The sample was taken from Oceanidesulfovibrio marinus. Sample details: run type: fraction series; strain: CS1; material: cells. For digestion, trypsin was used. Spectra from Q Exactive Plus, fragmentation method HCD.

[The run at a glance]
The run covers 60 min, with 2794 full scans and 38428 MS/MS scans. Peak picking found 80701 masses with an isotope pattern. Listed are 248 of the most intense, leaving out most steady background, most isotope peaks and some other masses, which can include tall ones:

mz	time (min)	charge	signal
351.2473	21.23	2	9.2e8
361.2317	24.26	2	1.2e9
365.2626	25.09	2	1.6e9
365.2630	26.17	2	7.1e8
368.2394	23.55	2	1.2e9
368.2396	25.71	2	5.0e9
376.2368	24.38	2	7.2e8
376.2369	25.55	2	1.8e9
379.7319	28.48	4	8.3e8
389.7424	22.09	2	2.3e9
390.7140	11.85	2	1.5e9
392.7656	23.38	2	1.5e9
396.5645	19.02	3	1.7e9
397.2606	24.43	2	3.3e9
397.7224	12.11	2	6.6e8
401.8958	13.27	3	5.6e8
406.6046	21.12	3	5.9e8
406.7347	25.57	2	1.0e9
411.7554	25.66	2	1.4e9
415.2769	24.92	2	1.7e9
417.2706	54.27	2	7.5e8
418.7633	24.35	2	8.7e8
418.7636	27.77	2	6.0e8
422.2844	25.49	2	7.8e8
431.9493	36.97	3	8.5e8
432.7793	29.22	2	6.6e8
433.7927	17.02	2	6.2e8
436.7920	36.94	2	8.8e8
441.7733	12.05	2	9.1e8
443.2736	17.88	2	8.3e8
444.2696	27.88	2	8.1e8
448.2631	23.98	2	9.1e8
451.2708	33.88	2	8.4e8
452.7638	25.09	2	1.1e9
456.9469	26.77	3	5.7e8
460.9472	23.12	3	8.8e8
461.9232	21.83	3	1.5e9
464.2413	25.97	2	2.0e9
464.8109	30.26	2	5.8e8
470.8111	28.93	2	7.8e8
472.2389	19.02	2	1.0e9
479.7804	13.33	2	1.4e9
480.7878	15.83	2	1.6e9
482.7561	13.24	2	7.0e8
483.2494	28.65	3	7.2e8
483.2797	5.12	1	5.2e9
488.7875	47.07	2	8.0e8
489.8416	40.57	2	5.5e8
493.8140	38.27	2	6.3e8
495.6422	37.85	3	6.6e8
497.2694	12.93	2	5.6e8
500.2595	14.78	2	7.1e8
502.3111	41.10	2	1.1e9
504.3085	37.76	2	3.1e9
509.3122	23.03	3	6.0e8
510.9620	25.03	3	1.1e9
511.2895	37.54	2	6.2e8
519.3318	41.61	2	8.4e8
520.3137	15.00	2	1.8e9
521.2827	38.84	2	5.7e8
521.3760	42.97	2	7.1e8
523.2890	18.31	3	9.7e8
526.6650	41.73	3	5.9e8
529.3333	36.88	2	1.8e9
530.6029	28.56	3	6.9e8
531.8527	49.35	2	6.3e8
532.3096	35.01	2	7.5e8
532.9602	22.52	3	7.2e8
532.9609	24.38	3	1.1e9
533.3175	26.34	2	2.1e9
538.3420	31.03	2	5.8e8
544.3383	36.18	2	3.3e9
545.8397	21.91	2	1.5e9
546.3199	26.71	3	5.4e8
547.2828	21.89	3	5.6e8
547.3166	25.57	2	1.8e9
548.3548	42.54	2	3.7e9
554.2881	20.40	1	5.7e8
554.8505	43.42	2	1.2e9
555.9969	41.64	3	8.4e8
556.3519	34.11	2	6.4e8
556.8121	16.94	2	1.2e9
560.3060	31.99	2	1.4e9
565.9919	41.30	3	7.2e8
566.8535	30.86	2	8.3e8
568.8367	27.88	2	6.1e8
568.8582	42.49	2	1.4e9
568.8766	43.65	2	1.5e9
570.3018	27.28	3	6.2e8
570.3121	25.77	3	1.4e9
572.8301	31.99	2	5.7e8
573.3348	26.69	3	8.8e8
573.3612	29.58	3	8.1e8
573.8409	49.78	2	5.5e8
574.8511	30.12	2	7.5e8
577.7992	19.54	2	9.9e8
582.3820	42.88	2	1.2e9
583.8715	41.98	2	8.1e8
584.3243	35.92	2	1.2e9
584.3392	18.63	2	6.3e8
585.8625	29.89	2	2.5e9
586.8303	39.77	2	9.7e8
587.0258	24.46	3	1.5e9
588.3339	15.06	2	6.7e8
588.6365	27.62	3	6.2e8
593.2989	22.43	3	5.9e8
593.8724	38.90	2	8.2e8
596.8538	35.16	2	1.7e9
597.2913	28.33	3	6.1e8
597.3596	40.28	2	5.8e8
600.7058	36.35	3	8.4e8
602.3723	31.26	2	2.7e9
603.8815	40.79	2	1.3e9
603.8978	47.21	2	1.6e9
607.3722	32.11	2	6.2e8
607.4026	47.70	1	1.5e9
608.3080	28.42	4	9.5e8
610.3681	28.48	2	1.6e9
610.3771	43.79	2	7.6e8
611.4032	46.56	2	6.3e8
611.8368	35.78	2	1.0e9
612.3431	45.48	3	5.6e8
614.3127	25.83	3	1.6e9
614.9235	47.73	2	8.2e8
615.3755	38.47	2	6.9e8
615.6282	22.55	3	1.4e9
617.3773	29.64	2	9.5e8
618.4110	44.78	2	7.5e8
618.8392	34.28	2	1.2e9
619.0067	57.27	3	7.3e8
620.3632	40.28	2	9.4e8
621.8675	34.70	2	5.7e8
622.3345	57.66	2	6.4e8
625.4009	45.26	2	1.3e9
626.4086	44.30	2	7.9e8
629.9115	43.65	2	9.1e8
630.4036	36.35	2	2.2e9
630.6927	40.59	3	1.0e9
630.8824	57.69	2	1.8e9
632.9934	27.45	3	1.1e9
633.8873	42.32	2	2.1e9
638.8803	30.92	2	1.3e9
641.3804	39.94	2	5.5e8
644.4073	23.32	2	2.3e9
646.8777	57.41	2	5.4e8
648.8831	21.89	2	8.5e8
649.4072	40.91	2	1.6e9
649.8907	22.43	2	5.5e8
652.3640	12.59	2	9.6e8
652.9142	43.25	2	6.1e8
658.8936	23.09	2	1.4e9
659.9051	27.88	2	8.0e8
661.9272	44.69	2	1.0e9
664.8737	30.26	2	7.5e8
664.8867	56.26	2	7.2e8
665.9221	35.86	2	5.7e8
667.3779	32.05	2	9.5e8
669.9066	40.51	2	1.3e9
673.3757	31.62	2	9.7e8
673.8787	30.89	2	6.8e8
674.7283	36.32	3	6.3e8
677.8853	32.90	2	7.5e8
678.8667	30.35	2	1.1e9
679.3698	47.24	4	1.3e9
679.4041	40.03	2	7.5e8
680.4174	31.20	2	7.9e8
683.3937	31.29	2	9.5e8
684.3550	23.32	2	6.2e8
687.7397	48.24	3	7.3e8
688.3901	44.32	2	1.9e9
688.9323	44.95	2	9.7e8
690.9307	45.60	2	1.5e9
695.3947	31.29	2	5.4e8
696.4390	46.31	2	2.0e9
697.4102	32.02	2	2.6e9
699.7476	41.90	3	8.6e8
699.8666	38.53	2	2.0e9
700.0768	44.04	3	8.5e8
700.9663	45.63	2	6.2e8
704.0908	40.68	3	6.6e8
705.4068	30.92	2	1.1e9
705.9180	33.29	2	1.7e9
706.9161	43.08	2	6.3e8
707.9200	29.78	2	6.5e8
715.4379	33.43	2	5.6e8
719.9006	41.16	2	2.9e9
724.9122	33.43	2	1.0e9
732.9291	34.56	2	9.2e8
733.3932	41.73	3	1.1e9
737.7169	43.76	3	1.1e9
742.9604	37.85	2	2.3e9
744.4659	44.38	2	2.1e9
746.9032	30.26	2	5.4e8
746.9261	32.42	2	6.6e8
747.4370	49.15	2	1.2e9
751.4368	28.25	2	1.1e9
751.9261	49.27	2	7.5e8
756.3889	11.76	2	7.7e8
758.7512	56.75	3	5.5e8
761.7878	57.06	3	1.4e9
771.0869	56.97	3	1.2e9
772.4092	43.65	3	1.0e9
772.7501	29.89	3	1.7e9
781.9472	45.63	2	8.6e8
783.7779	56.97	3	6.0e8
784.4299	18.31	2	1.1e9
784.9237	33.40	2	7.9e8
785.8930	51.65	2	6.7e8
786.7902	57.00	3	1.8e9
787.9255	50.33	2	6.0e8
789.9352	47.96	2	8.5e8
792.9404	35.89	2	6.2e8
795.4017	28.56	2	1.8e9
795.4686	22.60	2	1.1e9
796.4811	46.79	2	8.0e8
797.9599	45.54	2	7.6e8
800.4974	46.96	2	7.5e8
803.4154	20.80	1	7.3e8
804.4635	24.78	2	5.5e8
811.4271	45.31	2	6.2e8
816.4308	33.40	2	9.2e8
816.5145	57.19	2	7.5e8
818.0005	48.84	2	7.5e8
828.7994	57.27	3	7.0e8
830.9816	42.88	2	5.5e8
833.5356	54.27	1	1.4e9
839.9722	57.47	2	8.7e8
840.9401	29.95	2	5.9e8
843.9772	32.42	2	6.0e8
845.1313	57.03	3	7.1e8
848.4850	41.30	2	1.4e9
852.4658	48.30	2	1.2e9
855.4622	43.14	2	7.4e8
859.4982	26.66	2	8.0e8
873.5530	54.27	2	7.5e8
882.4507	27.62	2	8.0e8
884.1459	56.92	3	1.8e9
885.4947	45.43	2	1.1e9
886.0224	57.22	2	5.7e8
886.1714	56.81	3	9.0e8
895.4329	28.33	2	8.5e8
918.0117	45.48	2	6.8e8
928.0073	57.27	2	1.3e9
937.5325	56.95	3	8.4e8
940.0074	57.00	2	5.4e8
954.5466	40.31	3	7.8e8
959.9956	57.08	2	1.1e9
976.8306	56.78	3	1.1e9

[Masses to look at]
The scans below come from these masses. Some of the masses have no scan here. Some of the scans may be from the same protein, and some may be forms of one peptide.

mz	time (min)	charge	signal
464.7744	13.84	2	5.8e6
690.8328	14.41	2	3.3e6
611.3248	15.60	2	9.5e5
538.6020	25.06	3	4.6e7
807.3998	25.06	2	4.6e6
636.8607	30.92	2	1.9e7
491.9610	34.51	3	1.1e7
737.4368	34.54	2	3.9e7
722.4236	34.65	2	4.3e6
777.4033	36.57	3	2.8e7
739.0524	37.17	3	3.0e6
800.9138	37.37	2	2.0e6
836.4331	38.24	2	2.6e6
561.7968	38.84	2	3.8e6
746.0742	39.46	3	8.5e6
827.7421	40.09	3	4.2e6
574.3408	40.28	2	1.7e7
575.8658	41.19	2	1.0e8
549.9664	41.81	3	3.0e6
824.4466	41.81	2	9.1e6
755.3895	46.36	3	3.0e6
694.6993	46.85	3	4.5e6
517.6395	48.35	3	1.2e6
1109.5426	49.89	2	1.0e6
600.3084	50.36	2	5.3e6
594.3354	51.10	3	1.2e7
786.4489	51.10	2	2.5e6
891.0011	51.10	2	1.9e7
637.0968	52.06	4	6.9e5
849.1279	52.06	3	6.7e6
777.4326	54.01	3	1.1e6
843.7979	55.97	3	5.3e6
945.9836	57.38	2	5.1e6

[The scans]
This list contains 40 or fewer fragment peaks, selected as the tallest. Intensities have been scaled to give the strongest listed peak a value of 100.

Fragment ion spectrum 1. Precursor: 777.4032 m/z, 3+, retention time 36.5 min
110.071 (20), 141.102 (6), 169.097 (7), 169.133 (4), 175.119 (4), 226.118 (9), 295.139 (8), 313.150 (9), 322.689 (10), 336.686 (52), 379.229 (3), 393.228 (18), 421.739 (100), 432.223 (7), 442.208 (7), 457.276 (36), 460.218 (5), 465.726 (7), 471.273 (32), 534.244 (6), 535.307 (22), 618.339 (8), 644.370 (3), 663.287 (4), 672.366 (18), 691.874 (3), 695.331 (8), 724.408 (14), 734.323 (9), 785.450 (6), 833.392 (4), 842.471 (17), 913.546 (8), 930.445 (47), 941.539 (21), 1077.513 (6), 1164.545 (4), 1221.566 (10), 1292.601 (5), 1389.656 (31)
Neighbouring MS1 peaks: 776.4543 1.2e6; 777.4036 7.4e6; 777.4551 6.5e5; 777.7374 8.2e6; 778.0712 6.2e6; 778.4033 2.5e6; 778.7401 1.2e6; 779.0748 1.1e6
Peak assignments: 175.119 is y1+; 534.244 is y4+; 663.287 is y5+; 734.323 is y6+; 833.392 is y7+; 930.445 is y8+; 465.726 is y8++; 1077.513 is y9+; 1164.545 is y10+; 1221.566 is y11+; 1292.601 is y12+; 1389.656 is y13+; 695.331 is y13++; 535.307 is b3+; 672.366 is b4+; 336.686 is b4++; 785.450 is b5+; 393.228 is b5++; 842.471 is b6+; 421.739 is b6++; 941.539 is b7+; 471.273 is b7++; 618.339 is b11-H2O++; 691.874 is b12-H2O++; 644.370 is a4+; 913.546 is a7+; 141.102 is internal PA-CO; 169.097 is internal PA; 226.118 is internal PAG; 313.150 is internal PAGS; 460.218 is internal PAGSF; 110.071 is immonium H
Peptide matches:
* (tmt)-AYAHLGVPAGSFPVAEQC(cam)AR 0.99

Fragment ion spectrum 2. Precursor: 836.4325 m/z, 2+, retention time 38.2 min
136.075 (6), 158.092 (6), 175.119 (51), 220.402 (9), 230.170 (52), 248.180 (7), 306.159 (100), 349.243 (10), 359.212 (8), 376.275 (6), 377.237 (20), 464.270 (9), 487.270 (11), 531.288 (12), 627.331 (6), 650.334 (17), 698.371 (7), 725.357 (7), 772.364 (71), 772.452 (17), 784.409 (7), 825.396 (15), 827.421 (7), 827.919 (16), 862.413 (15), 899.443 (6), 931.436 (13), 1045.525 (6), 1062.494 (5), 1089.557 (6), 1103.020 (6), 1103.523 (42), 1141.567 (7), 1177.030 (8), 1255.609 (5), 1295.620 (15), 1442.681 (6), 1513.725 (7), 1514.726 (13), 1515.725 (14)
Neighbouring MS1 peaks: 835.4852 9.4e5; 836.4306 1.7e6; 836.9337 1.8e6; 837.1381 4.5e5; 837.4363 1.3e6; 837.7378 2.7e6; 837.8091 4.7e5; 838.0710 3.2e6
Peak assignments: 175.119 is y1+; 531.288 is y4+; 1045.525 is y9+; 1295.620 is y11+; 377.237 is b1+; 464.270 is b2+; 627.331 is b3+; 698.371 is b4+; 899.443 is b6+; 1141.567 is b8+; 1255.609 is b9+; 158.092 is y1-NH3+; 349.243 is a1+; 827.421 is parent-H2O++; 827.919 is parent-NH3++; 136.075 is immonium Y; 230.170 is tag ion
Peptide matches:
* (tmt)-FSYANSLENIER 0.99

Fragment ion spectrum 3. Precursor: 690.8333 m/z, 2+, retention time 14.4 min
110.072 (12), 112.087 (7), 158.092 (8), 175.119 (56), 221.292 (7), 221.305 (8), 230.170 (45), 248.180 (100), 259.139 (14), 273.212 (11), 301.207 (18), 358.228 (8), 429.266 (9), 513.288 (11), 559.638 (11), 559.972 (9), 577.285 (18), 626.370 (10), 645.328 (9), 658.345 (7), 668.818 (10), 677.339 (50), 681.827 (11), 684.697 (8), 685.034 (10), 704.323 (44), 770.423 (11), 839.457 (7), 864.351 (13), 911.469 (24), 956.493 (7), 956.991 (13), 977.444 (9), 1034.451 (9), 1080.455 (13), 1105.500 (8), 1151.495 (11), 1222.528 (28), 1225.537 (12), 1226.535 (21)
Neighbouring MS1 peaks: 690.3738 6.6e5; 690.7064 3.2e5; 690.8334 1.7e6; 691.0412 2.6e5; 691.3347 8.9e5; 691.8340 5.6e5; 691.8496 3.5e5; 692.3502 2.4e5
Peak assignments: 175.119 is y1+; 677.339 is y6+; 1080.455 is y10+; 301.207 is b1+; 358.228 is b2+; 429.266 is b3+; 704.323 is b5+; 864.351 is b6+; 977.444 is b7+; 1034.451 is b8+; 1105.500 is b9+; 158.092 is y1-NH3+; 259.139 is y2-NH3+; 273.212 is a1+; 681.827 is parent-H2O++; 112.087 is immonium R-NH3; 230.170 is tag ion
Peptide matches:
* (tmt)-AGAC(cam)DC(cam)LGATR 0.99

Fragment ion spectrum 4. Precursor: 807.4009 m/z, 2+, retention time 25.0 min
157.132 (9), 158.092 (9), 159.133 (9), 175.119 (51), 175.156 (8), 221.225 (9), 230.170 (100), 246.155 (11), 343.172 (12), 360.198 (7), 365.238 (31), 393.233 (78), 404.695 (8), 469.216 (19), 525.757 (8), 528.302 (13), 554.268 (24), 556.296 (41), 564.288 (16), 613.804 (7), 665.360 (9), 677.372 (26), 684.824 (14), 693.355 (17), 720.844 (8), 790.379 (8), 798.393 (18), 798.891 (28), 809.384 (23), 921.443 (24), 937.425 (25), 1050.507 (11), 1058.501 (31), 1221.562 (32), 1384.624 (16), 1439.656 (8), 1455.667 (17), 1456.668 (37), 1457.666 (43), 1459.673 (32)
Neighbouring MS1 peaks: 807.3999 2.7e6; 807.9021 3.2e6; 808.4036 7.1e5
Peak assignments: 175.119 is y1+; 246.155 is y2+; 360.198 is y3+; 564.288 is y5+; 677.372 is y6+; 921.443 is y8+; 1058.501 is y9+; 1221.562 is y10+; 393.233 is b1+; 556.296 is b2+; 693.355 is b3+; 937.425 is b5+; 469.216 is b5++; 1050.507 is b6+; 525.757 is b6++; 554.268 is b7++; 684.824 is b9++; 158.092 is y1-NH3+; 343.172 is y3-NH3+; 790.379 is b4-H2O+; 365.238 is a1+; 528.302 is a2+; 665.360 is a3+; 798.393 is parent-H2O++; 798.891 is parent-NH3++; 230.170 is tag ion
Peptide matches:
* (tmt)-YYHDEIGFNAR 0.99

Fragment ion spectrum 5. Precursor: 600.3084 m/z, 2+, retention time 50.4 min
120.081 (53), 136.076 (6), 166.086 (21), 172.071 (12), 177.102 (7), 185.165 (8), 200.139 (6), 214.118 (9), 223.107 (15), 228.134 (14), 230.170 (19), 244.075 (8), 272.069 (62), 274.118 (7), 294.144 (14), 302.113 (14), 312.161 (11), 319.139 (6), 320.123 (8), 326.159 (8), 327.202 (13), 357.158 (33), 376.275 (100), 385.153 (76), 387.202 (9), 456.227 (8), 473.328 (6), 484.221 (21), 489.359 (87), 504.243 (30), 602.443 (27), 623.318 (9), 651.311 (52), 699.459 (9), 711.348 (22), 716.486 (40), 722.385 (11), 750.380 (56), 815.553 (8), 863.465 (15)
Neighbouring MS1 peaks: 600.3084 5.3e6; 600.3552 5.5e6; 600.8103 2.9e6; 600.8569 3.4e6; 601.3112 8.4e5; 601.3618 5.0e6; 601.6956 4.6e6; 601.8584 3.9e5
Peak assignments: 166.086 is y1+; 223.107 is y2+; 504.243 is b2+; 651.311 is b3+; 750.380 is b4+; 863.465 is b5+; 319.139 is y3-H2O+; 320.123 is y3-NH3+; 623.318 is a3+; 722.385 is a4+; 327.202 is internal VLN; 120.081 is immonium F; 230.170 is tag ion
Peptide matches:
* (tmt)-NC(cam)FVLNGF 0.99

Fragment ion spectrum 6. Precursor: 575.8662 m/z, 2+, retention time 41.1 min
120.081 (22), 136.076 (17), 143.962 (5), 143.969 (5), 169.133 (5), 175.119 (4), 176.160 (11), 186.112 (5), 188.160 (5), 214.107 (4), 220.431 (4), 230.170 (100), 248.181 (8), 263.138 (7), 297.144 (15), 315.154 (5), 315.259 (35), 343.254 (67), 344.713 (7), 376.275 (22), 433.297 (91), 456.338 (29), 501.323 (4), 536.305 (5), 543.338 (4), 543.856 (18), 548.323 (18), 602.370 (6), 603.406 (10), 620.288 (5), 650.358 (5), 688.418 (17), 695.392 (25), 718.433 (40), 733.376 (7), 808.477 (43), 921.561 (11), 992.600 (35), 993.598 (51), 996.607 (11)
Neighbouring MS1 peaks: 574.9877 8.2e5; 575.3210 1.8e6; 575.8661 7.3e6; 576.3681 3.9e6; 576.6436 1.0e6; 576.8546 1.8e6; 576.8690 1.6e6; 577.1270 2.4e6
Peak assignments: -
Peptide matches: unknown

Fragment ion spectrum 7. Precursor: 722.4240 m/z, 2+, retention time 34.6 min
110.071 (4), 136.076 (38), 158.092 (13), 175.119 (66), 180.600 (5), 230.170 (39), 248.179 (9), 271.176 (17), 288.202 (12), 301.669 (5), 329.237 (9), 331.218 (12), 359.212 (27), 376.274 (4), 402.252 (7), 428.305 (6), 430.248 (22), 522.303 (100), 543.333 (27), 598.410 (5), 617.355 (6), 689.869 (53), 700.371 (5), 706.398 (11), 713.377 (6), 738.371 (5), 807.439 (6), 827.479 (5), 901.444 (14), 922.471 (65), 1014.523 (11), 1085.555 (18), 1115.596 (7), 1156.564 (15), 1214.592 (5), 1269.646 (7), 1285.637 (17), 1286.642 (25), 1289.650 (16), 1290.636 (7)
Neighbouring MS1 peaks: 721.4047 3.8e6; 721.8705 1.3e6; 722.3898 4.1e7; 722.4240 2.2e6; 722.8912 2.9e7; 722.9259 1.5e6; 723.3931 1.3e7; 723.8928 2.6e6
Peak assignments: 175.119 is y1+; 288.202 is y2+; 617.355 is y5+; 1115.596 is y11+; 329.237 is b1+; 428.305 is b2+; 598.410 is b4+; 827.479 is b7+; 158.092 is y1-NH3+; 271.176 is y2-NH3+; 230.170 is tag ion
Peptide matches:
* (tmt)-VVAVGGDTVEIR 0.90
Likely co-fragmented peptide: (tmt)-EALYTDYALR, charge 2, m/z 722.39; its peaks: 430.248 is b2+; 522.303 is y4+; 543.333 is b3+; 706.398 is b4+; 738.371 is y6+; 807.439 is b5+; 922.471 is b6+; 1014.523 is y8+; 1085.555 is y9+; 1156.564 is b8+; 1269.646 is b9+

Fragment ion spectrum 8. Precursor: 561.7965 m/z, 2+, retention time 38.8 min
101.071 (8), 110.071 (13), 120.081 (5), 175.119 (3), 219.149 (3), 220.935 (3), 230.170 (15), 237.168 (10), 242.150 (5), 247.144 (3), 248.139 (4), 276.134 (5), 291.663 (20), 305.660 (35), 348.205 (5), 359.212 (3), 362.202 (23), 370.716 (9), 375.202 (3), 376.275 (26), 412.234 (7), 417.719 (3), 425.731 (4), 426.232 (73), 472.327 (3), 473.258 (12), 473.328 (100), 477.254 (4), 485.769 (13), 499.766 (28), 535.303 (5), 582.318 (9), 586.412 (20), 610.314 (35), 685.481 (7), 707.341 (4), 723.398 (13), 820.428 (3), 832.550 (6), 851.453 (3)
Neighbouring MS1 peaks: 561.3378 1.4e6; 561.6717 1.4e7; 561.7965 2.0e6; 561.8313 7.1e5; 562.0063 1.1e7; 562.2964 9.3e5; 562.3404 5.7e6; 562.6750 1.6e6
Peak assignments: 707.341 is b4+; 820.428 is b5+; 101.071 is immonium Q; 230.170 is tag ion
Peptide matches:
* (tmt)-M(ox)AMQLLGGG 0.60
* (tmt)-MAM(ox)QLLGGG 0.25

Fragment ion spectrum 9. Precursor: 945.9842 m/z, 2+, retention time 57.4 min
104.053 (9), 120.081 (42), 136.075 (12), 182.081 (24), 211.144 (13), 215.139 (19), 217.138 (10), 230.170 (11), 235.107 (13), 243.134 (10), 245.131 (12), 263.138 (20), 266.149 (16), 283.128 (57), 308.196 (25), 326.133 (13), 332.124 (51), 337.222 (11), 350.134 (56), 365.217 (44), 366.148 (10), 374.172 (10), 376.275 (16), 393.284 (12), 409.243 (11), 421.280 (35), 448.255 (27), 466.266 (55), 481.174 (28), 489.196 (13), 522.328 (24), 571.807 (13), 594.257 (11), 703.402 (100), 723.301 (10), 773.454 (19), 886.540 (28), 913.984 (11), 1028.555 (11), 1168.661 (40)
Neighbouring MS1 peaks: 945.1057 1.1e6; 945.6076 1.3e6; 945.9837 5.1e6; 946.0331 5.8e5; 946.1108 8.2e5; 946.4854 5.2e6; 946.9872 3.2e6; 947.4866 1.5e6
Peak assignments: -
Peptide matches: no reliable match

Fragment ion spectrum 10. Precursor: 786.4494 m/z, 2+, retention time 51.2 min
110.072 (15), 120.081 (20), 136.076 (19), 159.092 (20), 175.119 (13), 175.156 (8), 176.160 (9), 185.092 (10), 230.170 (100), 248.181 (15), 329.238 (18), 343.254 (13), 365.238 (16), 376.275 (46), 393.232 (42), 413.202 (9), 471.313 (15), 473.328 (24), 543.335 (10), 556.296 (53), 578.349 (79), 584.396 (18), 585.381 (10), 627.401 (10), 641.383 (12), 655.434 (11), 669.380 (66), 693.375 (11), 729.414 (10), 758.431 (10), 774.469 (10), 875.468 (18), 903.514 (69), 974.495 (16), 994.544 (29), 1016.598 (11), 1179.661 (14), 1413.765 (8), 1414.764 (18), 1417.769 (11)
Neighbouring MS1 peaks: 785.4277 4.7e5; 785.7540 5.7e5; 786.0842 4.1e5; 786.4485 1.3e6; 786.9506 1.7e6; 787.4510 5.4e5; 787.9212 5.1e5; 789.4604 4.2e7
Peak assignments: 376.275 is y1+; 578.349 is y2+; 693.375 is y3+; 903.514 is y5+; 1016.598 is y6+; 1179.661 is y7+; 393.232 is b1+; 556.296 is b2+; 669.380 is b3+; 994.544 is b6+; 365.238 is a1+; 641.383 is a3+; 136.076 is immonium Y; 159.092 is immonium W; 230.170 is tag ion
Peptide matches:
* (tmt)-YYLPLDW(ox)K(tmt) 0.90

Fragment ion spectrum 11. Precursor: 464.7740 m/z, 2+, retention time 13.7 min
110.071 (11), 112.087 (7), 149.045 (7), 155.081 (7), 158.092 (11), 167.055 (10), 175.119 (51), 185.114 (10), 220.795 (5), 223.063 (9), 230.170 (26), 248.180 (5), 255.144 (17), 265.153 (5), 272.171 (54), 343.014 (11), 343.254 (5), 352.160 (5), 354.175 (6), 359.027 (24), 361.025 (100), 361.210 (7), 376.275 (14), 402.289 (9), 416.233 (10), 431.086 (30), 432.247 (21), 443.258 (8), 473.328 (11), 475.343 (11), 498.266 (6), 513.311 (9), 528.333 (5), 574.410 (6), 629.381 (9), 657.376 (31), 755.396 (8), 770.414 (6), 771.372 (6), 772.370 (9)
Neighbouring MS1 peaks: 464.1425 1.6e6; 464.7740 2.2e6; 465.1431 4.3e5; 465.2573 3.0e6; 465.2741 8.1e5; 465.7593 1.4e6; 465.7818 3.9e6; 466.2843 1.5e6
Peak assignments: 175.119 is y1+; 272.171 is y2+; 343.254 is b1+; 528.333 is b4+; 657.376 is b5+; 158.092 is y1-NH3+; 255.144 is y2-NH3+; 629.381 is a5+; 112.087 is immonium R-NH3; 230.170 is tag ion
Peptide matches:
* (tmt)-LAGGEPR 0.95

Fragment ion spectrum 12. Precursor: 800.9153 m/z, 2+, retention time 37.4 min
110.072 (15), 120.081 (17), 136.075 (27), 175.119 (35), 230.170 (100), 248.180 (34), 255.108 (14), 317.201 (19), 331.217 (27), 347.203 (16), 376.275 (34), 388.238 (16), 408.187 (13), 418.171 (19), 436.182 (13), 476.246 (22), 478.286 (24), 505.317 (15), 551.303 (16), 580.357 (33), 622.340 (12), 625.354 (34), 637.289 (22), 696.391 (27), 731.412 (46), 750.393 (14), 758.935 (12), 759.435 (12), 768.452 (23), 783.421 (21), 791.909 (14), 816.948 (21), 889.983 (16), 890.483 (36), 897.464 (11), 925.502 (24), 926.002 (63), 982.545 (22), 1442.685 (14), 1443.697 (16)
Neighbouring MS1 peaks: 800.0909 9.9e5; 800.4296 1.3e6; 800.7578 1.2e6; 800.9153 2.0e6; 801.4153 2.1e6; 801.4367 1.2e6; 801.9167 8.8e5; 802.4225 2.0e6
Peak assignments: 175.119 is y1+; 347.203 is y3+; 476.246 is y4+; 317.201 is b1+; 388.238 is b2+; 551.303 is b3+; 622.340 is b4+; 750.393 is b5+; 897.464 is b6+; 791.909 is parent-H2O++; 120.081 is immonium F; 136.075 is immonium Y; 230.170 is tag ion
Peptide matches:
* (tmt)-SAYAQFVEEATR 0.99

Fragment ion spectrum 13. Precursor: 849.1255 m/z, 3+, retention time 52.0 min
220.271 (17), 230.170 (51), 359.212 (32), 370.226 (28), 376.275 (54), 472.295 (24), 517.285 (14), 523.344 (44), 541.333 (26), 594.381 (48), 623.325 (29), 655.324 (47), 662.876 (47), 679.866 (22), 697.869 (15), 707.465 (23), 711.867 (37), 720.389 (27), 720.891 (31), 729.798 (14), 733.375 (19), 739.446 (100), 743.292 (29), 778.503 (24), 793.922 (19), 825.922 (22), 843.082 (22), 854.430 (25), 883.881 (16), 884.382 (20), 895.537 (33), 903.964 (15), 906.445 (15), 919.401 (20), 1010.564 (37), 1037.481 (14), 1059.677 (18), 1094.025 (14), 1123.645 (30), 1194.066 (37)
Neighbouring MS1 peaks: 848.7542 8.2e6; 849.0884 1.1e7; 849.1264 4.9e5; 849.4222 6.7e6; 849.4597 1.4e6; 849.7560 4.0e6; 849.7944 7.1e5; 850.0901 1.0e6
Peak assignments: 739.446 is y7+; 370.226 is y7++; 895.537 is y9+; 1010.564 is y10+; 1123.645 is y11+; 517.285 is b7++; 655.324 is b9++; 711.867 is b10++; 825.922 is b12++; 854.430 is b13++; 903.964 is b14++; 230.170 is tag ion
Peptide matches:
* (tmt)-RENAAVYM(ox)ELLDGVPGLSLPR 0.90

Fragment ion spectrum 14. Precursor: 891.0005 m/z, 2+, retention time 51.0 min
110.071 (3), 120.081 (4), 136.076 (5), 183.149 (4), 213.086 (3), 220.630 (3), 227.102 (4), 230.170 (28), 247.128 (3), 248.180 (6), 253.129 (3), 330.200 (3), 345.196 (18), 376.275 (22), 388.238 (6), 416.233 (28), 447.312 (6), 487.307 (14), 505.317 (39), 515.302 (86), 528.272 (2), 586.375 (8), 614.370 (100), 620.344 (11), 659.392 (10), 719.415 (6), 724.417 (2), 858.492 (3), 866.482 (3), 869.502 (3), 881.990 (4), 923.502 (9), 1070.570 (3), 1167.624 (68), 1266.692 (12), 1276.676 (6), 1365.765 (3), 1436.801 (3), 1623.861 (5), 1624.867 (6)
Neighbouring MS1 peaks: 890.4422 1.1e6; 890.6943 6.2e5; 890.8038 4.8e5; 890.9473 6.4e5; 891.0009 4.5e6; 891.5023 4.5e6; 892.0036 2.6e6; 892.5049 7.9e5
Peak assignments: 376.275 is y1+; 505.317 is y2+; 620.344 is y3+; 719.415 is y4+; 866.482 is y5+; 923.502 is y6+; 1070.570 is y7+; 1167.624 is y8+; 1266.692 is y9+; 1365.765 is y10+; 1436.801 is y11+; 345.196 is b1+; 416.233 is b2+; 515.302 is b3+; 614.370 is b4+; 858.492 is b6+; 1276.676 is b10+; 388.238 is a2+; 487.307 is a3+; 586.375 is a4+; 881.990 is parent-H2O++; 120.081 is immonium F; 230.170 is tag ion
Peptide matches:
* (tmt)-DAVVPFGFVDEK(tmt) 0.99

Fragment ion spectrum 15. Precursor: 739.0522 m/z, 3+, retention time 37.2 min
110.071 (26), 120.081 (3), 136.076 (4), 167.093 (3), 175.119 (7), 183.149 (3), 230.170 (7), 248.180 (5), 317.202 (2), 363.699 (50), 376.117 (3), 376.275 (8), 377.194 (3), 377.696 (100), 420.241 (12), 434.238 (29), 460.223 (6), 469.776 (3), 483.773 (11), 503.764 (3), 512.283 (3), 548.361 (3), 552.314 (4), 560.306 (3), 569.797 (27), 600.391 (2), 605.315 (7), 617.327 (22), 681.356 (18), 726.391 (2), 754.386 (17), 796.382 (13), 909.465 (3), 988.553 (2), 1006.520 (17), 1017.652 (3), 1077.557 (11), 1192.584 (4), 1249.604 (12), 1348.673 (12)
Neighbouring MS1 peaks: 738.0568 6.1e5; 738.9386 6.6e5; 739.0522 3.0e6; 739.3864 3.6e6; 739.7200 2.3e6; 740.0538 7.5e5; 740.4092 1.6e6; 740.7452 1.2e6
Peak assignments: 175.119 is y1+; 552.314 is y4+; 681.356 is y5+; 796.382 is y6+; 909.465 is y7+; 1006.520 is y8+; 503.764 is y8++; 1077.557 is y9+; 1192.584 is y10+; 1249.604 is y11+; 1348.673 is y12+; 560.306 is b3+; 617.327 is b4+; 754.386 is b5+; 377.696 is b5++; 434.238 is b6++; 483.773 is b7++; 512.283 is b8++; 569.797 is b9++; 605.315 is b10++; 726.391 is a5+; 110.071 is immonium H; 136.076 is immonium Y; 230.170 is tag ion
Peptide matches:
* (tmt)-GC(cam)IGHIVGDAPLN(deam)ETIYR 0.99

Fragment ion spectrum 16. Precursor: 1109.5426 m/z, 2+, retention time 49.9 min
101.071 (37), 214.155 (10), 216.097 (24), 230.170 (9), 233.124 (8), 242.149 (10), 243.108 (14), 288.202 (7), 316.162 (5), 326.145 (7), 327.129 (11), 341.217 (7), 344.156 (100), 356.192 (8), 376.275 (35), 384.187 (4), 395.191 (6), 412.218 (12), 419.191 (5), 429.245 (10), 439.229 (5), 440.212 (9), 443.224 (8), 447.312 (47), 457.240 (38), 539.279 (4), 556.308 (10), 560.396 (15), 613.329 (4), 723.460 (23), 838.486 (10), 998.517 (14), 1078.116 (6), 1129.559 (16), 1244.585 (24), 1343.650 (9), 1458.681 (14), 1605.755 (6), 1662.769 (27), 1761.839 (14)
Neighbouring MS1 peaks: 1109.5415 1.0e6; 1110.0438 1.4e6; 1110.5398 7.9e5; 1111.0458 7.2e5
Peak assignments: 376.275 is y1+; 447.312 is y2+; 560.396 is y3+; 723.460 is y4+; 838.486 is y5+; 998.517 is y6+; 1129.559 is y7+; 1244.585 is y8+; 1343.650 is y9+; 1458.681 is y10+; 1605.755 is y11+; 1662.769 is y12+; 1761.839 is y13+; 216.097 is b2+; 344.156 is b3+; 457.240 is b4+; 556.308 is b5+; 613.329 is b6+; 326.145 is b3-H2O+; 327.129 is b3-NH3+; 439.229 is b4-H2O+; 440.212 is b4-NH3+; 539.279 is b5-NH3+; 316.162 is a3+; 429.245 is a4+; 214.155 is internal QI-CO; 242.149 is internal QI; 243.108 is internal NQ; 341.217 is internal QIV; 356.192 is internal NQI; 419.191 is internal VGFD; 101.071 is immonium Q; 230.170 is tag ion
Peptide matches:
* TNQIVGFDVDMC(cam)DYIAK(tmt) 0.99

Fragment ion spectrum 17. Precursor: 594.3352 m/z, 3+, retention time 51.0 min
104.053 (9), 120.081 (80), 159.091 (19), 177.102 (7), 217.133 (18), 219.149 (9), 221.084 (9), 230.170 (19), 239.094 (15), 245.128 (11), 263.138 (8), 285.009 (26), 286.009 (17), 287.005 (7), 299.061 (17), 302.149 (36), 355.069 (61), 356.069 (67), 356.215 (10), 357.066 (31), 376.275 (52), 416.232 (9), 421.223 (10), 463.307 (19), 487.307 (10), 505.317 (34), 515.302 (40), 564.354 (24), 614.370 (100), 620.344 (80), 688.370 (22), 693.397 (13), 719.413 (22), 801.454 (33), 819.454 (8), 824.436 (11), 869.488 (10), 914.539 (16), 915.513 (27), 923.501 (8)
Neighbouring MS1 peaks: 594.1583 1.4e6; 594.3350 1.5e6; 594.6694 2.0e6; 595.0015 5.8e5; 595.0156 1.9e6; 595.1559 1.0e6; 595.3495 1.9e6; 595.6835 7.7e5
Same neutral mass as scan 14, in a different charge state and at about the same time. Shared peaks include that scan's b2+, b3+, b4+, y1+, y2+, y3+, y4+ and y6+.
Peak assignments: 376.275 is y1+; 505.317 is y2+; 620.344 is y3+; 719.413 is y4+; 923.501 is y6+; 416.232 is b2+; 515.302 is b3+; 614.370 is b4+; 915.513 is b7+; 487.307 is a3+; 217.133 is internal PF-CO; 245.128 is internal PF; 302.149 is internal PFG; 120.081 is immonium F; 230.170 is tag ion
Peptide matches:
* (tmt)-DAVVPFGFVDEK(tmt) 0.99

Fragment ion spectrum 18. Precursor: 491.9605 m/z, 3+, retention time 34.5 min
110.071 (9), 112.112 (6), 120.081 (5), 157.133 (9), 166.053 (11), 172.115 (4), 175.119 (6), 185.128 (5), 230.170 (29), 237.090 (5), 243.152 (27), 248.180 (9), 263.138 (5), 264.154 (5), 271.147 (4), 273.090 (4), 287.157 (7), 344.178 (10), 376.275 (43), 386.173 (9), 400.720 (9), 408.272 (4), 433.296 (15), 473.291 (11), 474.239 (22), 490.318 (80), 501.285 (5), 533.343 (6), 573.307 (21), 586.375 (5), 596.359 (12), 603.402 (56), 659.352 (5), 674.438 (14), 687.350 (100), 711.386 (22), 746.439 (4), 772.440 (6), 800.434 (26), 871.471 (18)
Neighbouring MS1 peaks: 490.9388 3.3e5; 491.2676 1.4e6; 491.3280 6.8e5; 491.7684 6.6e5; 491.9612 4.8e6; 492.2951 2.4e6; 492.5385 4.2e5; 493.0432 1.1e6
Peak assignments: 376.275 is y1+; 490.318 is y2+; 603.402 is y3+; 674.438 is y4+; 474.239 is b2+; 573.307 is b3+; 687.350 is b4+; 800.434 is b5+; 871.471 is b6+; 473.291 is y2-NH3+; 586.375 is y3-NH3+; 659.352 is a4+; 772.440 is a5+; 157.133 is internal LA-CO; 185.128 is internal LA; 230.170 is tag ion
Peptide matches:
* (tmt)-DEVNLALNK(tmt) 0.99

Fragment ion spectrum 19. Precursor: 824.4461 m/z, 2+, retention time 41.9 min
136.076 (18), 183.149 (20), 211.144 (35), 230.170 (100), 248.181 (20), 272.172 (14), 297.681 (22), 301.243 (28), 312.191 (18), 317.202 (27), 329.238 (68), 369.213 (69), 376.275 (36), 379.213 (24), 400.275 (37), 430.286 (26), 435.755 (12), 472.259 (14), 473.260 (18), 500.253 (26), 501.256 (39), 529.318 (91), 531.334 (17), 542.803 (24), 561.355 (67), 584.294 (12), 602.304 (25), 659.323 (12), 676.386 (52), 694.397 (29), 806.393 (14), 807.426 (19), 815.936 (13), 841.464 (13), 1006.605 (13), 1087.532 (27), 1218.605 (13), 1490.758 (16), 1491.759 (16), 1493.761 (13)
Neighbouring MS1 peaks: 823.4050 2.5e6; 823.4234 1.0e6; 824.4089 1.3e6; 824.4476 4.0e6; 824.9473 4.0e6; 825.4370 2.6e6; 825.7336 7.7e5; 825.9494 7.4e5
Peak assignments: 376.275 is y1+; 561.355 is y3+; 676.386 is y4+; 807.426 is y5+; 1218.605 is y8+; 317.202 is b1+; 430.286 is b2+; 531.334 is b3+; 694.397 is b4+; 841.464 is b5+; 1087.532 is b7+; 815.936 is parent-NH3++; 136.076 is immonium Y; 230.170 is tag ion
Peptide matches:
* (tmt)-SITYFMDGQK(tmt) 0.99

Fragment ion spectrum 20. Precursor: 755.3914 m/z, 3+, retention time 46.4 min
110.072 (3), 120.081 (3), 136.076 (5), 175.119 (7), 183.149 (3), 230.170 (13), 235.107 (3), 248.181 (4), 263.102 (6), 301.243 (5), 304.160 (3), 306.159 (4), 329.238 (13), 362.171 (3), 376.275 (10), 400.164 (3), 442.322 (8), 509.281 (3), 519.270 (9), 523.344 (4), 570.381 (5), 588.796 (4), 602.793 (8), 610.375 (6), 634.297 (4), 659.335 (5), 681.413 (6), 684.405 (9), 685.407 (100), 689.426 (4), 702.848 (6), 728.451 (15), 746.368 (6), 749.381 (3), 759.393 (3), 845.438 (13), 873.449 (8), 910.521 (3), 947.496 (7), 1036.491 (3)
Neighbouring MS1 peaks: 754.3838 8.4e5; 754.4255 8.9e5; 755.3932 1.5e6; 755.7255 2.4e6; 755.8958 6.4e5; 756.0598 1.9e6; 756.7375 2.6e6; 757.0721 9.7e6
Peak assignments: 175.119 is y1+; 519.270 is y4+; 634.297 is y5+; 947.496 is y8+; 602.793 is b8++; 659.335 is b9++; 702.848 is b10++; 759.393 is b11++; 873.449 is b13++; 749.381 is parent-H2O+++; 136.076 is immonium Y; 230.170 is tag ion
Peptide matches:
* (tmt)-EREENGPYISLLDLAC(cam)R 0.90

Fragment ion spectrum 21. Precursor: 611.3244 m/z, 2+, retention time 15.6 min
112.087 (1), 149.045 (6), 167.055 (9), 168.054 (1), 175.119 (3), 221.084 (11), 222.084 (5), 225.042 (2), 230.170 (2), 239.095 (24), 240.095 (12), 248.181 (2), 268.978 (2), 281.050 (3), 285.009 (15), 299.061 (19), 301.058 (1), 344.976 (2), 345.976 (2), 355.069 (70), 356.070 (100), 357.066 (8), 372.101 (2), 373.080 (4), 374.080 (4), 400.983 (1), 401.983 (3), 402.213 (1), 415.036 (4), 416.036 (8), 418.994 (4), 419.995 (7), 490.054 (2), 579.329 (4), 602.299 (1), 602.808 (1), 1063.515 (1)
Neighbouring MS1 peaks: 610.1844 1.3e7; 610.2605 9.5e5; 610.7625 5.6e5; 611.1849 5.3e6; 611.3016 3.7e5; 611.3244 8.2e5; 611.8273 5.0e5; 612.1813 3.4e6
Peak assignments: 175.119 is y1+; 402.213 is y3-NH3+; 602.808 is parent-NH3++; 112.087 is immonium R-NH3; 230.170 is tag ion
Peptide matches:
* (tmt)-ETNTQPFR 0.35
* other 0.65

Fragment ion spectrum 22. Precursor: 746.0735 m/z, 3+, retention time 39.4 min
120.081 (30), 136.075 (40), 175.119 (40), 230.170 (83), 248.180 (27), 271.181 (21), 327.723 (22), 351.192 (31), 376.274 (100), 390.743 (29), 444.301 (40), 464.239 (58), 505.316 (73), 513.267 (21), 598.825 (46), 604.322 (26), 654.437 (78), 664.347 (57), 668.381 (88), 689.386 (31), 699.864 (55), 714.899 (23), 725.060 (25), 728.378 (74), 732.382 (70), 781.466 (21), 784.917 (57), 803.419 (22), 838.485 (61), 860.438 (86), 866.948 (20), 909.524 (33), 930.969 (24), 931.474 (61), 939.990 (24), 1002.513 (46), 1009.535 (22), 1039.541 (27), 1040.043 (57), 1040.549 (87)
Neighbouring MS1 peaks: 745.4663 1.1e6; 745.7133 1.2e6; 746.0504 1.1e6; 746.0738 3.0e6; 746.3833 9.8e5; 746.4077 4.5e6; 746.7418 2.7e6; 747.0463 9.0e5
Peak assignments: 376.274 is y1+; 505.316 is y2+; 668.381 is y3+; 781.466 is y4+; 838.485 is y5+; 909.524 is y6+; 351.192 is b4++; 464.239 is b6++; 598.825 is b9++; 664.347 is b10++; 699.864 is b11++; 728.378 is b12++; 784.917 is b13++; 930.969 is b15++; 136.075 is immonium Y; 230.170 is tag ion
Peptide matches:
* (tmt)-EGERPEGLVMAGLYEK(tmt) 0.99

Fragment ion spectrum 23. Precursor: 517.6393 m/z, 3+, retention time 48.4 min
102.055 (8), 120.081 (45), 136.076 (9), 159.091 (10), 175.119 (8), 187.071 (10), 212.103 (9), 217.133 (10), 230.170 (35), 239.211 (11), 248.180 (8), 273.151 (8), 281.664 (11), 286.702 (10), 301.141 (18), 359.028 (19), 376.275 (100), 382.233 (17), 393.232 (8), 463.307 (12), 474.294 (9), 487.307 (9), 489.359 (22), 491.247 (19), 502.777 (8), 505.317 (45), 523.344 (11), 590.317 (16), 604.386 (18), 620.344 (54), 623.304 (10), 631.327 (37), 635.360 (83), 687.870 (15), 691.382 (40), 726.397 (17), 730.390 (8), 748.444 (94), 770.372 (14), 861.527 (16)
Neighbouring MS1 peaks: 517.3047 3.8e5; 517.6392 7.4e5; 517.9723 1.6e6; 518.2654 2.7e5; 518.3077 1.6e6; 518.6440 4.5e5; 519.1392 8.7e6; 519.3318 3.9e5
Peak assignments: 376.275 is y1+; 489.359 is y2+; 604.386 is y3+; 491.247 is b2+; 590.317 is b3+; 120.081 is immonium F; 230.170 is tag ion
Peptide matches:
* (tmt)-M(ox)NVPFLDIK(tmt) 0.99

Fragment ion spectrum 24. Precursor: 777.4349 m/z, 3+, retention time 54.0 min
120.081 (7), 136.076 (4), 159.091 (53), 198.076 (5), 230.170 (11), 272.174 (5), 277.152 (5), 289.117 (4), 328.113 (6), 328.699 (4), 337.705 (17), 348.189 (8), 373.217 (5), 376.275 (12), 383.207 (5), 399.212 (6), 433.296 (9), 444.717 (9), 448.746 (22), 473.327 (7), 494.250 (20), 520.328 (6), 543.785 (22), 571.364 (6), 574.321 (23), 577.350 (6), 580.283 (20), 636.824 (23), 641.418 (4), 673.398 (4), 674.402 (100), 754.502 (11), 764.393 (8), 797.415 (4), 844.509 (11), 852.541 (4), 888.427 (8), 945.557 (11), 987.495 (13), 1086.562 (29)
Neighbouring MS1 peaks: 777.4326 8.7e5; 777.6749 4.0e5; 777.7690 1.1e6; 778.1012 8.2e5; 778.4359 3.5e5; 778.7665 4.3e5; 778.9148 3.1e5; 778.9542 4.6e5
Peak assignments: 376.275 is y1+; 433.296 is y2+; 520.328 is y3+; 577.350 is y4+; 674.402 is y5+; 337.705 is y5++; 844.509 is y7+; 945.557 is y8+; 574.321 is b4+; 888.427 is b7+; 987.495 is b8+; 1086.562 is b9+; 328.699 is y5-H2O++; 159.091 is immonium W; 230.170 is tag ion
Peptide matches:
* (tmt)-AAMAPGC(cam)VVWITGLPGSGK(tmt) 0.99

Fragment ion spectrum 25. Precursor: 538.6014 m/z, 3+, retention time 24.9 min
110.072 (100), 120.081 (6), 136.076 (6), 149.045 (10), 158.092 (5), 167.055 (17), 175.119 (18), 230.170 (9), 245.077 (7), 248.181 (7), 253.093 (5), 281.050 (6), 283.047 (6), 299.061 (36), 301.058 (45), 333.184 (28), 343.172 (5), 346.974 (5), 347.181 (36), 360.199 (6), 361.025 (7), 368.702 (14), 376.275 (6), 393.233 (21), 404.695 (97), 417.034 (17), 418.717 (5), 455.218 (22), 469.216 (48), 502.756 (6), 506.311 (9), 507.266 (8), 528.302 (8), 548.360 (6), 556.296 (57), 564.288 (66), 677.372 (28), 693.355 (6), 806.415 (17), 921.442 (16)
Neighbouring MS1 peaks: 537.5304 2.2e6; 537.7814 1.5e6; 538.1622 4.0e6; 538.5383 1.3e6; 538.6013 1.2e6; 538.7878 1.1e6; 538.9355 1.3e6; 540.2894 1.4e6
Same neutral mass as scan 4, at another charge and at about the same time. The peaks in common include scan 4's b2+, b3+, b5++, y1+, y3+, y5+, y6+ and y8+.
Peak assignments: 175.119 is y1+; 360.199 is y3+; 507.266 is y4+; 564.288 is y5+; 677.372 is y6+; 806.415 is y7+; 921.442 is y8+; 393.233 is b1+; 556.296 is b2+; 693.355 is b3+; 347.181 is b3++; 404.695 is b4++; 469.216 is b5++; 158.092 is y1-NH3+; 343.172 is y3-NH3+; 528.302 is a2+; 245.077 is internal DE; 253.093 is internal HD; 110.072 is immonium H; 120.081 is immonium F; 136.076 is immonium Y; 230.170 is tag ion
Peptide matches:
* (tmt)-YYHDEIGFNAR 0.99

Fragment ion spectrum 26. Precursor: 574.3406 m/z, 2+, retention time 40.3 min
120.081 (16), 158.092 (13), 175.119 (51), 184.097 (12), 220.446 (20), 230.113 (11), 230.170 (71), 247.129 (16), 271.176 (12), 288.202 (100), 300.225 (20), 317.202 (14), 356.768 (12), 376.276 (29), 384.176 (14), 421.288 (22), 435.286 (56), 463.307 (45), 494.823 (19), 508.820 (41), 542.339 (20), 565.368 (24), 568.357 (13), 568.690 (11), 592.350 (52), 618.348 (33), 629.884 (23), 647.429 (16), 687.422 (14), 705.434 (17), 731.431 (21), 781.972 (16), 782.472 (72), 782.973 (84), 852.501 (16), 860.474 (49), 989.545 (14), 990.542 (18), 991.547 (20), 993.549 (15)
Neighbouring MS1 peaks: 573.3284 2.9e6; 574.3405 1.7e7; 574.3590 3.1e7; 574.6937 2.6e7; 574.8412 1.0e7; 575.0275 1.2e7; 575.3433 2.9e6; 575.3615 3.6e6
Peak assignments: 175.119 is y1+; 288.202 is y2+; 317.202 is b1+; 618.348 is b4+; 731.431 is b5+; 860.474 is b6+; 158.092 is y1-NH3+; 271.176 is y2-NH3+; 230.170 is tag ion
Peptide matches:
* (tmt)-SLGMIELR 0.99

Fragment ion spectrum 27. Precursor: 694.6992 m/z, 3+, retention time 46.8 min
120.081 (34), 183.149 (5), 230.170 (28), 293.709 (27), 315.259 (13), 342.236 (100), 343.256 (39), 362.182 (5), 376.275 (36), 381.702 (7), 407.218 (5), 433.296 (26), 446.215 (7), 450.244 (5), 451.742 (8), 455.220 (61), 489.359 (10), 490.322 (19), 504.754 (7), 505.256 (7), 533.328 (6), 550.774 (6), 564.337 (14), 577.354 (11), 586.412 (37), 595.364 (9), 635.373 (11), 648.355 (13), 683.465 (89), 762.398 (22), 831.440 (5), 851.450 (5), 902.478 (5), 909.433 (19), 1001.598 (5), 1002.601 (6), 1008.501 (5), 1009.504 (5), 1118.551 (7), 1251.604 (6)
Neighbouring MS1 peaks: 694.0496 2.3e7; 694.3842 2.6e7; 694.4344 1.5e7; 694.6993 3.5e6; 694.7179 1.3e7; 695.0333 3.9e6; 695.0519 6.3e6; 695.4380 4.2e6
Peak assignments: 376.275 is y1+; 433.296 is y2+; 564.337 is y3+; 635.373 is y4+; 851.450 is y6+; 831.440 is b6+; 902.478 is b7+; 1118.551 is b9+; 230.170 is tag ion
Peptide matches:
* (tmt)-AQN(deam)SSIASELSEAMGK(tmt) 0.75
* (tmt)-AQ(deam)NSSIASELSEAMGK(tmt) 0.10
* other 0.15

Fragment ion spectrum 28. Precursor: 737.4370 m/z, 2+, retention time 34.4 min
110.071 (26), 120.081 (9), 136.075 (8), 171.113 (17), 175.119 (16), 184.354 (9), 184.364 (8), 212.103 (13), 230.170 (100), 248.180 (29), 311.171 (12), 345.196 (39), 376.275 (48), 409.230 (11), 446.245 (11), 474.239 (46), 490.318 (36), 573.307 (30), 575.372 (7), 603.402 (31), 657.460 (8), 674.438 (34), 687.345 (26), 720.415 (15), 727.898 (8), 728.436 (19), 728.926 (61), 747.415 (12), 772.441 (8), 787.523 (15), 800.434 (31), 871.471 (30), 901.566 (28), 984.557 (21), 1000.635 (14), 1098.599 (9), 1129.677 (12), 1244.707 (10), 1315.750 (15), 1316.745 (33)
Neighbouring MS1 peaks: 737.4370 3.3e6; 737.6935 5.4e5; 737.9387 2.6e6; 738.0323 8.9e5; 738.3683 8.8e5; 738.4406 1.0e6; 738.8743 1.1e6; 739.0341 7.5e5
The same neutral mass as scan 18, at another charge and at about the same time. Recurring here: scan 18's b3+, b4+, b5+, b6+, y1+, y2+, y3+ and y4+.
Peak assignments: 376.275 is y1+; 490.318 is y2+; 603.402 is y3+; 674.438 is y4+; 787.523 is y5+; 901.566 is y6+; 1000.635 is y7+; 1129.677 is y8+; 345.196 is b1+; 474.239 is b2+; 573.307 is b3+; 687.345 is b4+; 800.434 is b5+; 871.471 is b6+; 984.557 is b7+; 1098.599 is b8+; 446.245 is a2+; 772.441 is a5+; 728.436 is parent-H2O++; 728.926 is parent-NH3++; 230.170 is tag ion
Peptide matches:
* (tmt)-DEVNLALNK(tmt) 0.99

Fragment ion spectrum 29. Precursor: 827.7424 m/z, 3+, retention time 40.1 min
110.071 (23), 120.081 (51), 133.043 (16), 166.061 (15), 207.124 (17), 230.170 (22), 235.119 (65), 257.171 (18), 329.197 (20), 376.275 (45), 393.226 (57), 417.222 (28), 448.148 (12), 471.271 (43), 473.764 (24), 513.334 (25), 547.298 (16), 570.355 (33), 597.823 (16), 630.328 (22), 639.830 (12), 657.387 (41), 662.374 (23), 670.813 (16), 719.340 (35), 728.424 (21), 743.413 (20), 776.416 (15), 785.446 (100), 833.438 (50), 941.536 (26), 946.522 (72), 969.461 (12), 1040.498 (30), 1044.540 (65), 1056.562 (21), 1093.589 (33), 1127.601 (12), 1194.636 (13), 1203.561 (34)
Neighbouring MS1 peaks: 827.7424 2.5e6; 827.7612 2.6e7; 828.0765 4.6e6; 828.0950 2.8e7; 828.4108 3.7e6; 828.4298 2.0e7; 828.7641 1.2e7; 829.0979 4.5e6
Peak assignments: 969.461 is y7+; 1040.498 is y8+; 1203.561 is y9+; 670.813 is y10++; 719.340 is y11++; 630.328 is b4+; 743.413 is b5+; 1044.540 is b8+; 639.830 is b10++; 110.071 is immonium H; 120.081 is immonium F; 133.043 is immonium C(cam); 230.170 is tag ion
Peptide matches:
* (tmt)-GDEVIVSDPHYAC(cam)YPNFIR 0.90
Likely co-fragmented peptide: (tmt)-MTTVNGLFTC(cam)ADGVGASGHK(tmt), charge 3, m/z 827.76; its peaks: 376.275 is y1+; 513.334 is y2+; 570.355 is y3+; 657.387 is y4+; 662.374 is b4+; 728.424 is y5+; 776.416 is b5+; 785.446 is y6+; 833.438 is b6+; 941.536 is y8+; 946.522 is b7+; 1056.562 is y9+; 1093.589 is b8+; 1127.601 is y10+; 1194.636 is b9+

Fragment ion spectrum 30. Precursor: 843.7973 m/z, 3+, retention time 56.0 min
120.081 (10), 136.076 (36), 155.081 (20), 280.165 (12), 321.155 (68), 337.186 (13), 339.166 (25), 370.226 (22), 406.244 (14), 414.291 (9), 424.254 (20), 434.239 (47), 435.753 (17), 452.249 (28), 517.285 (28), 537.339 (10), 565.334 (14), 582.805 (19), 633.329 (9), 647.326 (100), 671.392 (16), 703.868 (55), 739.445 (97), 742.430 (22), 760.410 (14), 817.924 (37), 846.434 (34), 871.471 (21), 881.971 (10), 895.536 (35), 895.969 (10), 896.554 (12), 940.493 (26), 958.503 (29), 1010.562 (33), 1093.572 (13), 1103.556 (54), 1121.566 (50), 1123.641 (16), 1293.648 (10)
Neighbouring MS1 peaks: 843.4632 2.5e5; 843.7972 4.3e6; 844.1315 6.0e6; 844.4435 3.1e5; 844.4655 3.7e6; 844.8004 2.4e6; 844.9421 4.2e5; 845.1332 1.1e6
Compared with scan 13, this peptide measures about 15.98 Da lighter. The peaks in common include that scan's b7++, y7+, y7++, y9+, y10+ and y11+. Moved by the same mass, divided by the ion's charge: that scan's b9++ to 647.326, b10++ to 703.868, b12++ to 817.924, b13++ to 846.434, b14++ to 895.969.
Peak assignments: 739.445 is y7+; 370.226 is y7++; 895.536 is y9+; 1010.562 is y10+; 1123.641 is y11+; 435.753 is b6++; 517.285 is b7++; 582.805 is b8++; 1293.648 is b9+; 647.326 is b9++; 703.868 is b10++; 760.410 is b11++; 817.924 is b12++; 846.434 is b13++; 895.969 is b14++; 871.471 is y16-NH3++; 155.081 is internal PG; 565.334 is internal PGLSLP; 136.076 is immonium Y
Peptide matches:
* (tmt)-RENAAVYMELLDGVPGLSLPR 0.90

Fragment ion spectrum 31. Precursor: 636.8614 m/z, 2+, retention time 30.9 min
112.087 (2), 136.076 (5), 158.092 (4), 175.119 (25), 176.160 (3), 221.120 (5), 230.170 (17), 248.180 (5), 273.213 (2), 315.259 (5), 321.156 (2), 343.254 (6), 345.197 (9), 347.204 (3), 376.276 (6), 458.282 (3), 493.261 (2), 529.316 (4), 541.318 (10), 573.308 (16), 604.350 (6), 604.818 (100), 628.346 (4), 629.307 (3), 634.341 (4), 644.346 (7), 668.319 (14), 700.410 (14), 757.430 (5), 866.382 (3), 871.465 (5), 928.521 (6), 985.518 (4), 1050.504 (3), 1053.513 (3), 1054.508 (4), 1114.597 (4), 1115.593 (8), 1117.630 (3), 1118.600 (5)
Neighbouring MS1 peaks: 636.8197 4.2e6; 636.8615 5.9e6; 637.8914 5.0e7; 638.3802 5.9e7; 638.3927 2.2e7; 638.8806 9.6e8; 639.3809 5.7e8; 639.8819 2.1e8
Peak assignments: 175.119 is y1+; 700.410 is y6+; 928.521 is y8+; 345.197 is b1+; 458.282 is b2+; 573.308 is b3+; 644.346 is b4+; 757.430 is b5+; 871.465 is b6+; 985.518 is b7+; 158.092 is y1-NH3+; 628.346 is parent-NH3++; 112.087 is immonium R-NH3; 230.170 is tag ion
Peptide matches:
* (tmt)-DLDAINNIR 0.99

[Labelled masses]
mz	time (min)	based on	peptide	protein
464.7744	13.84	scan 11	(tmt)-LAGGEPR	Aminotransferase (A0ABX6NFI9)
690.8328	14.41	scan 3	(tmt)-AGAC(cam)DC(cam)LGATR	dnaE
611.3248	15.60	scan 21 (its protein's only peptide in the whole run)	(tmt)-ETNTQPFR (only a guess)	Zinc/iron-chelating domain-containing protein (A0A6P1ZF47), if the peptide is right (rests on one peptide)
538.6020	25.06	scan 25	(tmt)-YYHDEIGFNAR	DegT/DnrJ/EryC1/StrS family aminotransferase (A0ABX6NAX2)
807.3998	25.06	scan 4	(tmt)-YYHDEIGFNAR	DegT/DnrJ/EryC1/StrS family aminotransferase (A0ABX6NAX2)
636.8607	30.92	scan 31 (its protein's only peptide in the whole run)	(tmt)-DLDAINNIR	MotA/TolQ/ExbB proton channel domain-containing protein (A0A6P1ZJE6) (rests on one peptide)
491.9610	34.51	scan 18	(tmt)-DEVNLALNK(tmt)	Amino acid ABC transporter substrate-binding protein (A0A6P1ZHA6)
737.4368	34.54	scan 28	(tmt)-DEVNLALNK(tmt)	Amino acid ABC transporter substrate-binding protein (A0A6P1ZHA6)
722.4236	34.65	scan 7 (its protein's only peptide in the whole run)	(tmt)-VVAVGGDTVEIR	lepB (rests on one peptide)
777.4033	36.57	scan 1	(tmt)-AYAHLGVPAGSFPVAEQC(cam)AR	DegT/DnrJ/EryC1/StrS family aminotransferase (A0ABX6NAX2)
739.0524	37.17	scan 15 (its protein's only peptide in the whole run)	(tmt)-GC(cam)IGHIVGDAPLN(deam)ETIYR	amrA (rests on one peptide)
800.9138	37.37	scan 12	(tmt)-SAYAQFVEEATR	Adenylyl-sulfate kinase (A0A6P1ZGY6)
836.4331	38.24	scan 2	(tmt)-FSYANSLENIER	Aminotransferase (A0ABX6NFI9)
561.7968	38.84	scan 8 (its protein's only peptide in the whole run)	(tmt)-M(ox)AMQLLGGG (site uncertain)	Flagellin (A0A6P1ZKT9) (rests on one peptide)
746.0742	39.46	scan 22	(tmt)-EGERPEGLVMAGLYEK(tmt)	Adenylyl-sulfate kinase (A0A6P1ZGY6)
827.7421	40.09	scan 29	(tmt)-GDEVIVSDPHYAC(cam)YPNFIR	Aminotransferase (A0ABX6NFI9)
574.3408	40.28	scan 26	(tmt)-SLGMIELR	Aminotransferase (A0ABX6NFI9)
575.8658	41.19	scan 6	not assigned	-
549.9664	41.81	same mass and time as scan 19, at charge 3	(tmt)-SITYFMDGQK(tmt)	Amino acid ABC transporter substrate-binding protein (A0A6P1ZHA6)
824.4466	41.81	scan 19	(tmt)-SITYFMDGQK(tmt)	Amino acid ABC transporter substrate-binding protein (A0A6P1ZHA6)
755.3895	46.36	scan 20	(tmt)-EREENGPYISLLDLAC(cam)R	dnaE
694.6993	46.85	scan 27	(tmt)-AQN(deam)SSIASELSEAMGK(tmt) (site uncertain)	DegT/DnrJ/EryC1/StrS family aminotransferase (A0ABX6NAX2)
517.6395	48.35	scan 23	(tmt)-M(ox)NVPFLDIK(tmt)	DegT/DnrJ/EryC1/StrS family aminotransferase (A0ABX6NAX2)
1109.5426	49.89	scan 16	TNQIVGFDVDMC(cam)DYIAK(tmt)	Amino acid ABC transporter substrate-binding protein (A0A6P1ZHA6)
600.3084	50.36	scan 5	(tmt)-NC(cam)FVLNGF	Aminotransferase (A0ABX6NFI9)
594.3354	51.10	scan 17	(tmt)-DAVVPFGFVDEK(tmt)	Amino acid ABC transporter substrate-binding protein (A0A6P1ZHA6)
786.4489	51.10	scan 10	(tmt)-YYLPLDW(ox)K(tmt)	Amino acid ABC transporter substrate-binding protein (A0A6P1ZHA6)
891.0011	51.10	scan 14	(tmt)-DAVVPFGFVDEK(tmt)	Amino acid ABC transporter substrate-binding protein (A0A6P1ZHA6)
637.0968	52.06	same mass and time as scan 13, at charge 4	(tmt)-RENAAVYM(ox)ELLDGVPGLSLPR	DegT/DnrJ/EryC1/StrS family aminotransferase (A0ABX6NAX2)
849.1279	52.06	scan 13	(tmt)-RENAAVYM(ox)ELLDGVPGLSLPR	DegT/DnrJ/EryC1/StrS family aminotransferase (A0ABX6NAX2)
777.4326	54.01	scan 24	(tmt)-AAMAPGC(cam)VVWITGLPGSGK(tmt)	Adenylyl-sulfate kinase (A0A6P1ZGY6)
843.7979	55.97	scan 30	(tmt)-RENAAVYMELLDGVPGLSLPR	DegT/DnrJ/EryC1/StrS family aminotransferase (A0ABX6NAX2)
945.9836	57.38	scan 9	not assigned	-

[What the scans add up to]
- Scans 1, 4, 13, 23, 25, 27 and 30: 5 peptides of DegT/DnrJ/EryC1/StrS family aminotransferase (E8L03_01805, A0ABX6NAX2). These scans cover residues 1-25, 220-230, 254-274 and 320-339 of its 367 residues.
- Scans 2, 5, 11, 26 and 29: 5 peptides of Aminotransferase (E8L03_06035, A0ABX6NFI9). These scans cover residues 69-76, 117-142, 223-230 and 361-372 of its 386 residues.
- Scans 3 and 20: 2 peptides of DNA polymerase III subunit alpha (dnaE, A0A6M4XA19). These scans cover residues 841-857 and 874-884 of its 1175 residues.
- Scans 10, 14, 16, 17, 18, 19 and 28: 5 peptides of Amino acid ABC transporter substrate-binding protein (DQK91_12575, A0A6P1ZHA6). These scans cover residues 42-70, 115-124, 231-239 and 260-267 of its 272 residues.
- Scans 12, 22 and 24: 3 peptides of Adenylyl-sulfate kinase (DQK91_09400, A0A6P1ZGY6). These scans cover residues 2-20, 63-74 and 120-135 of its 201 residues.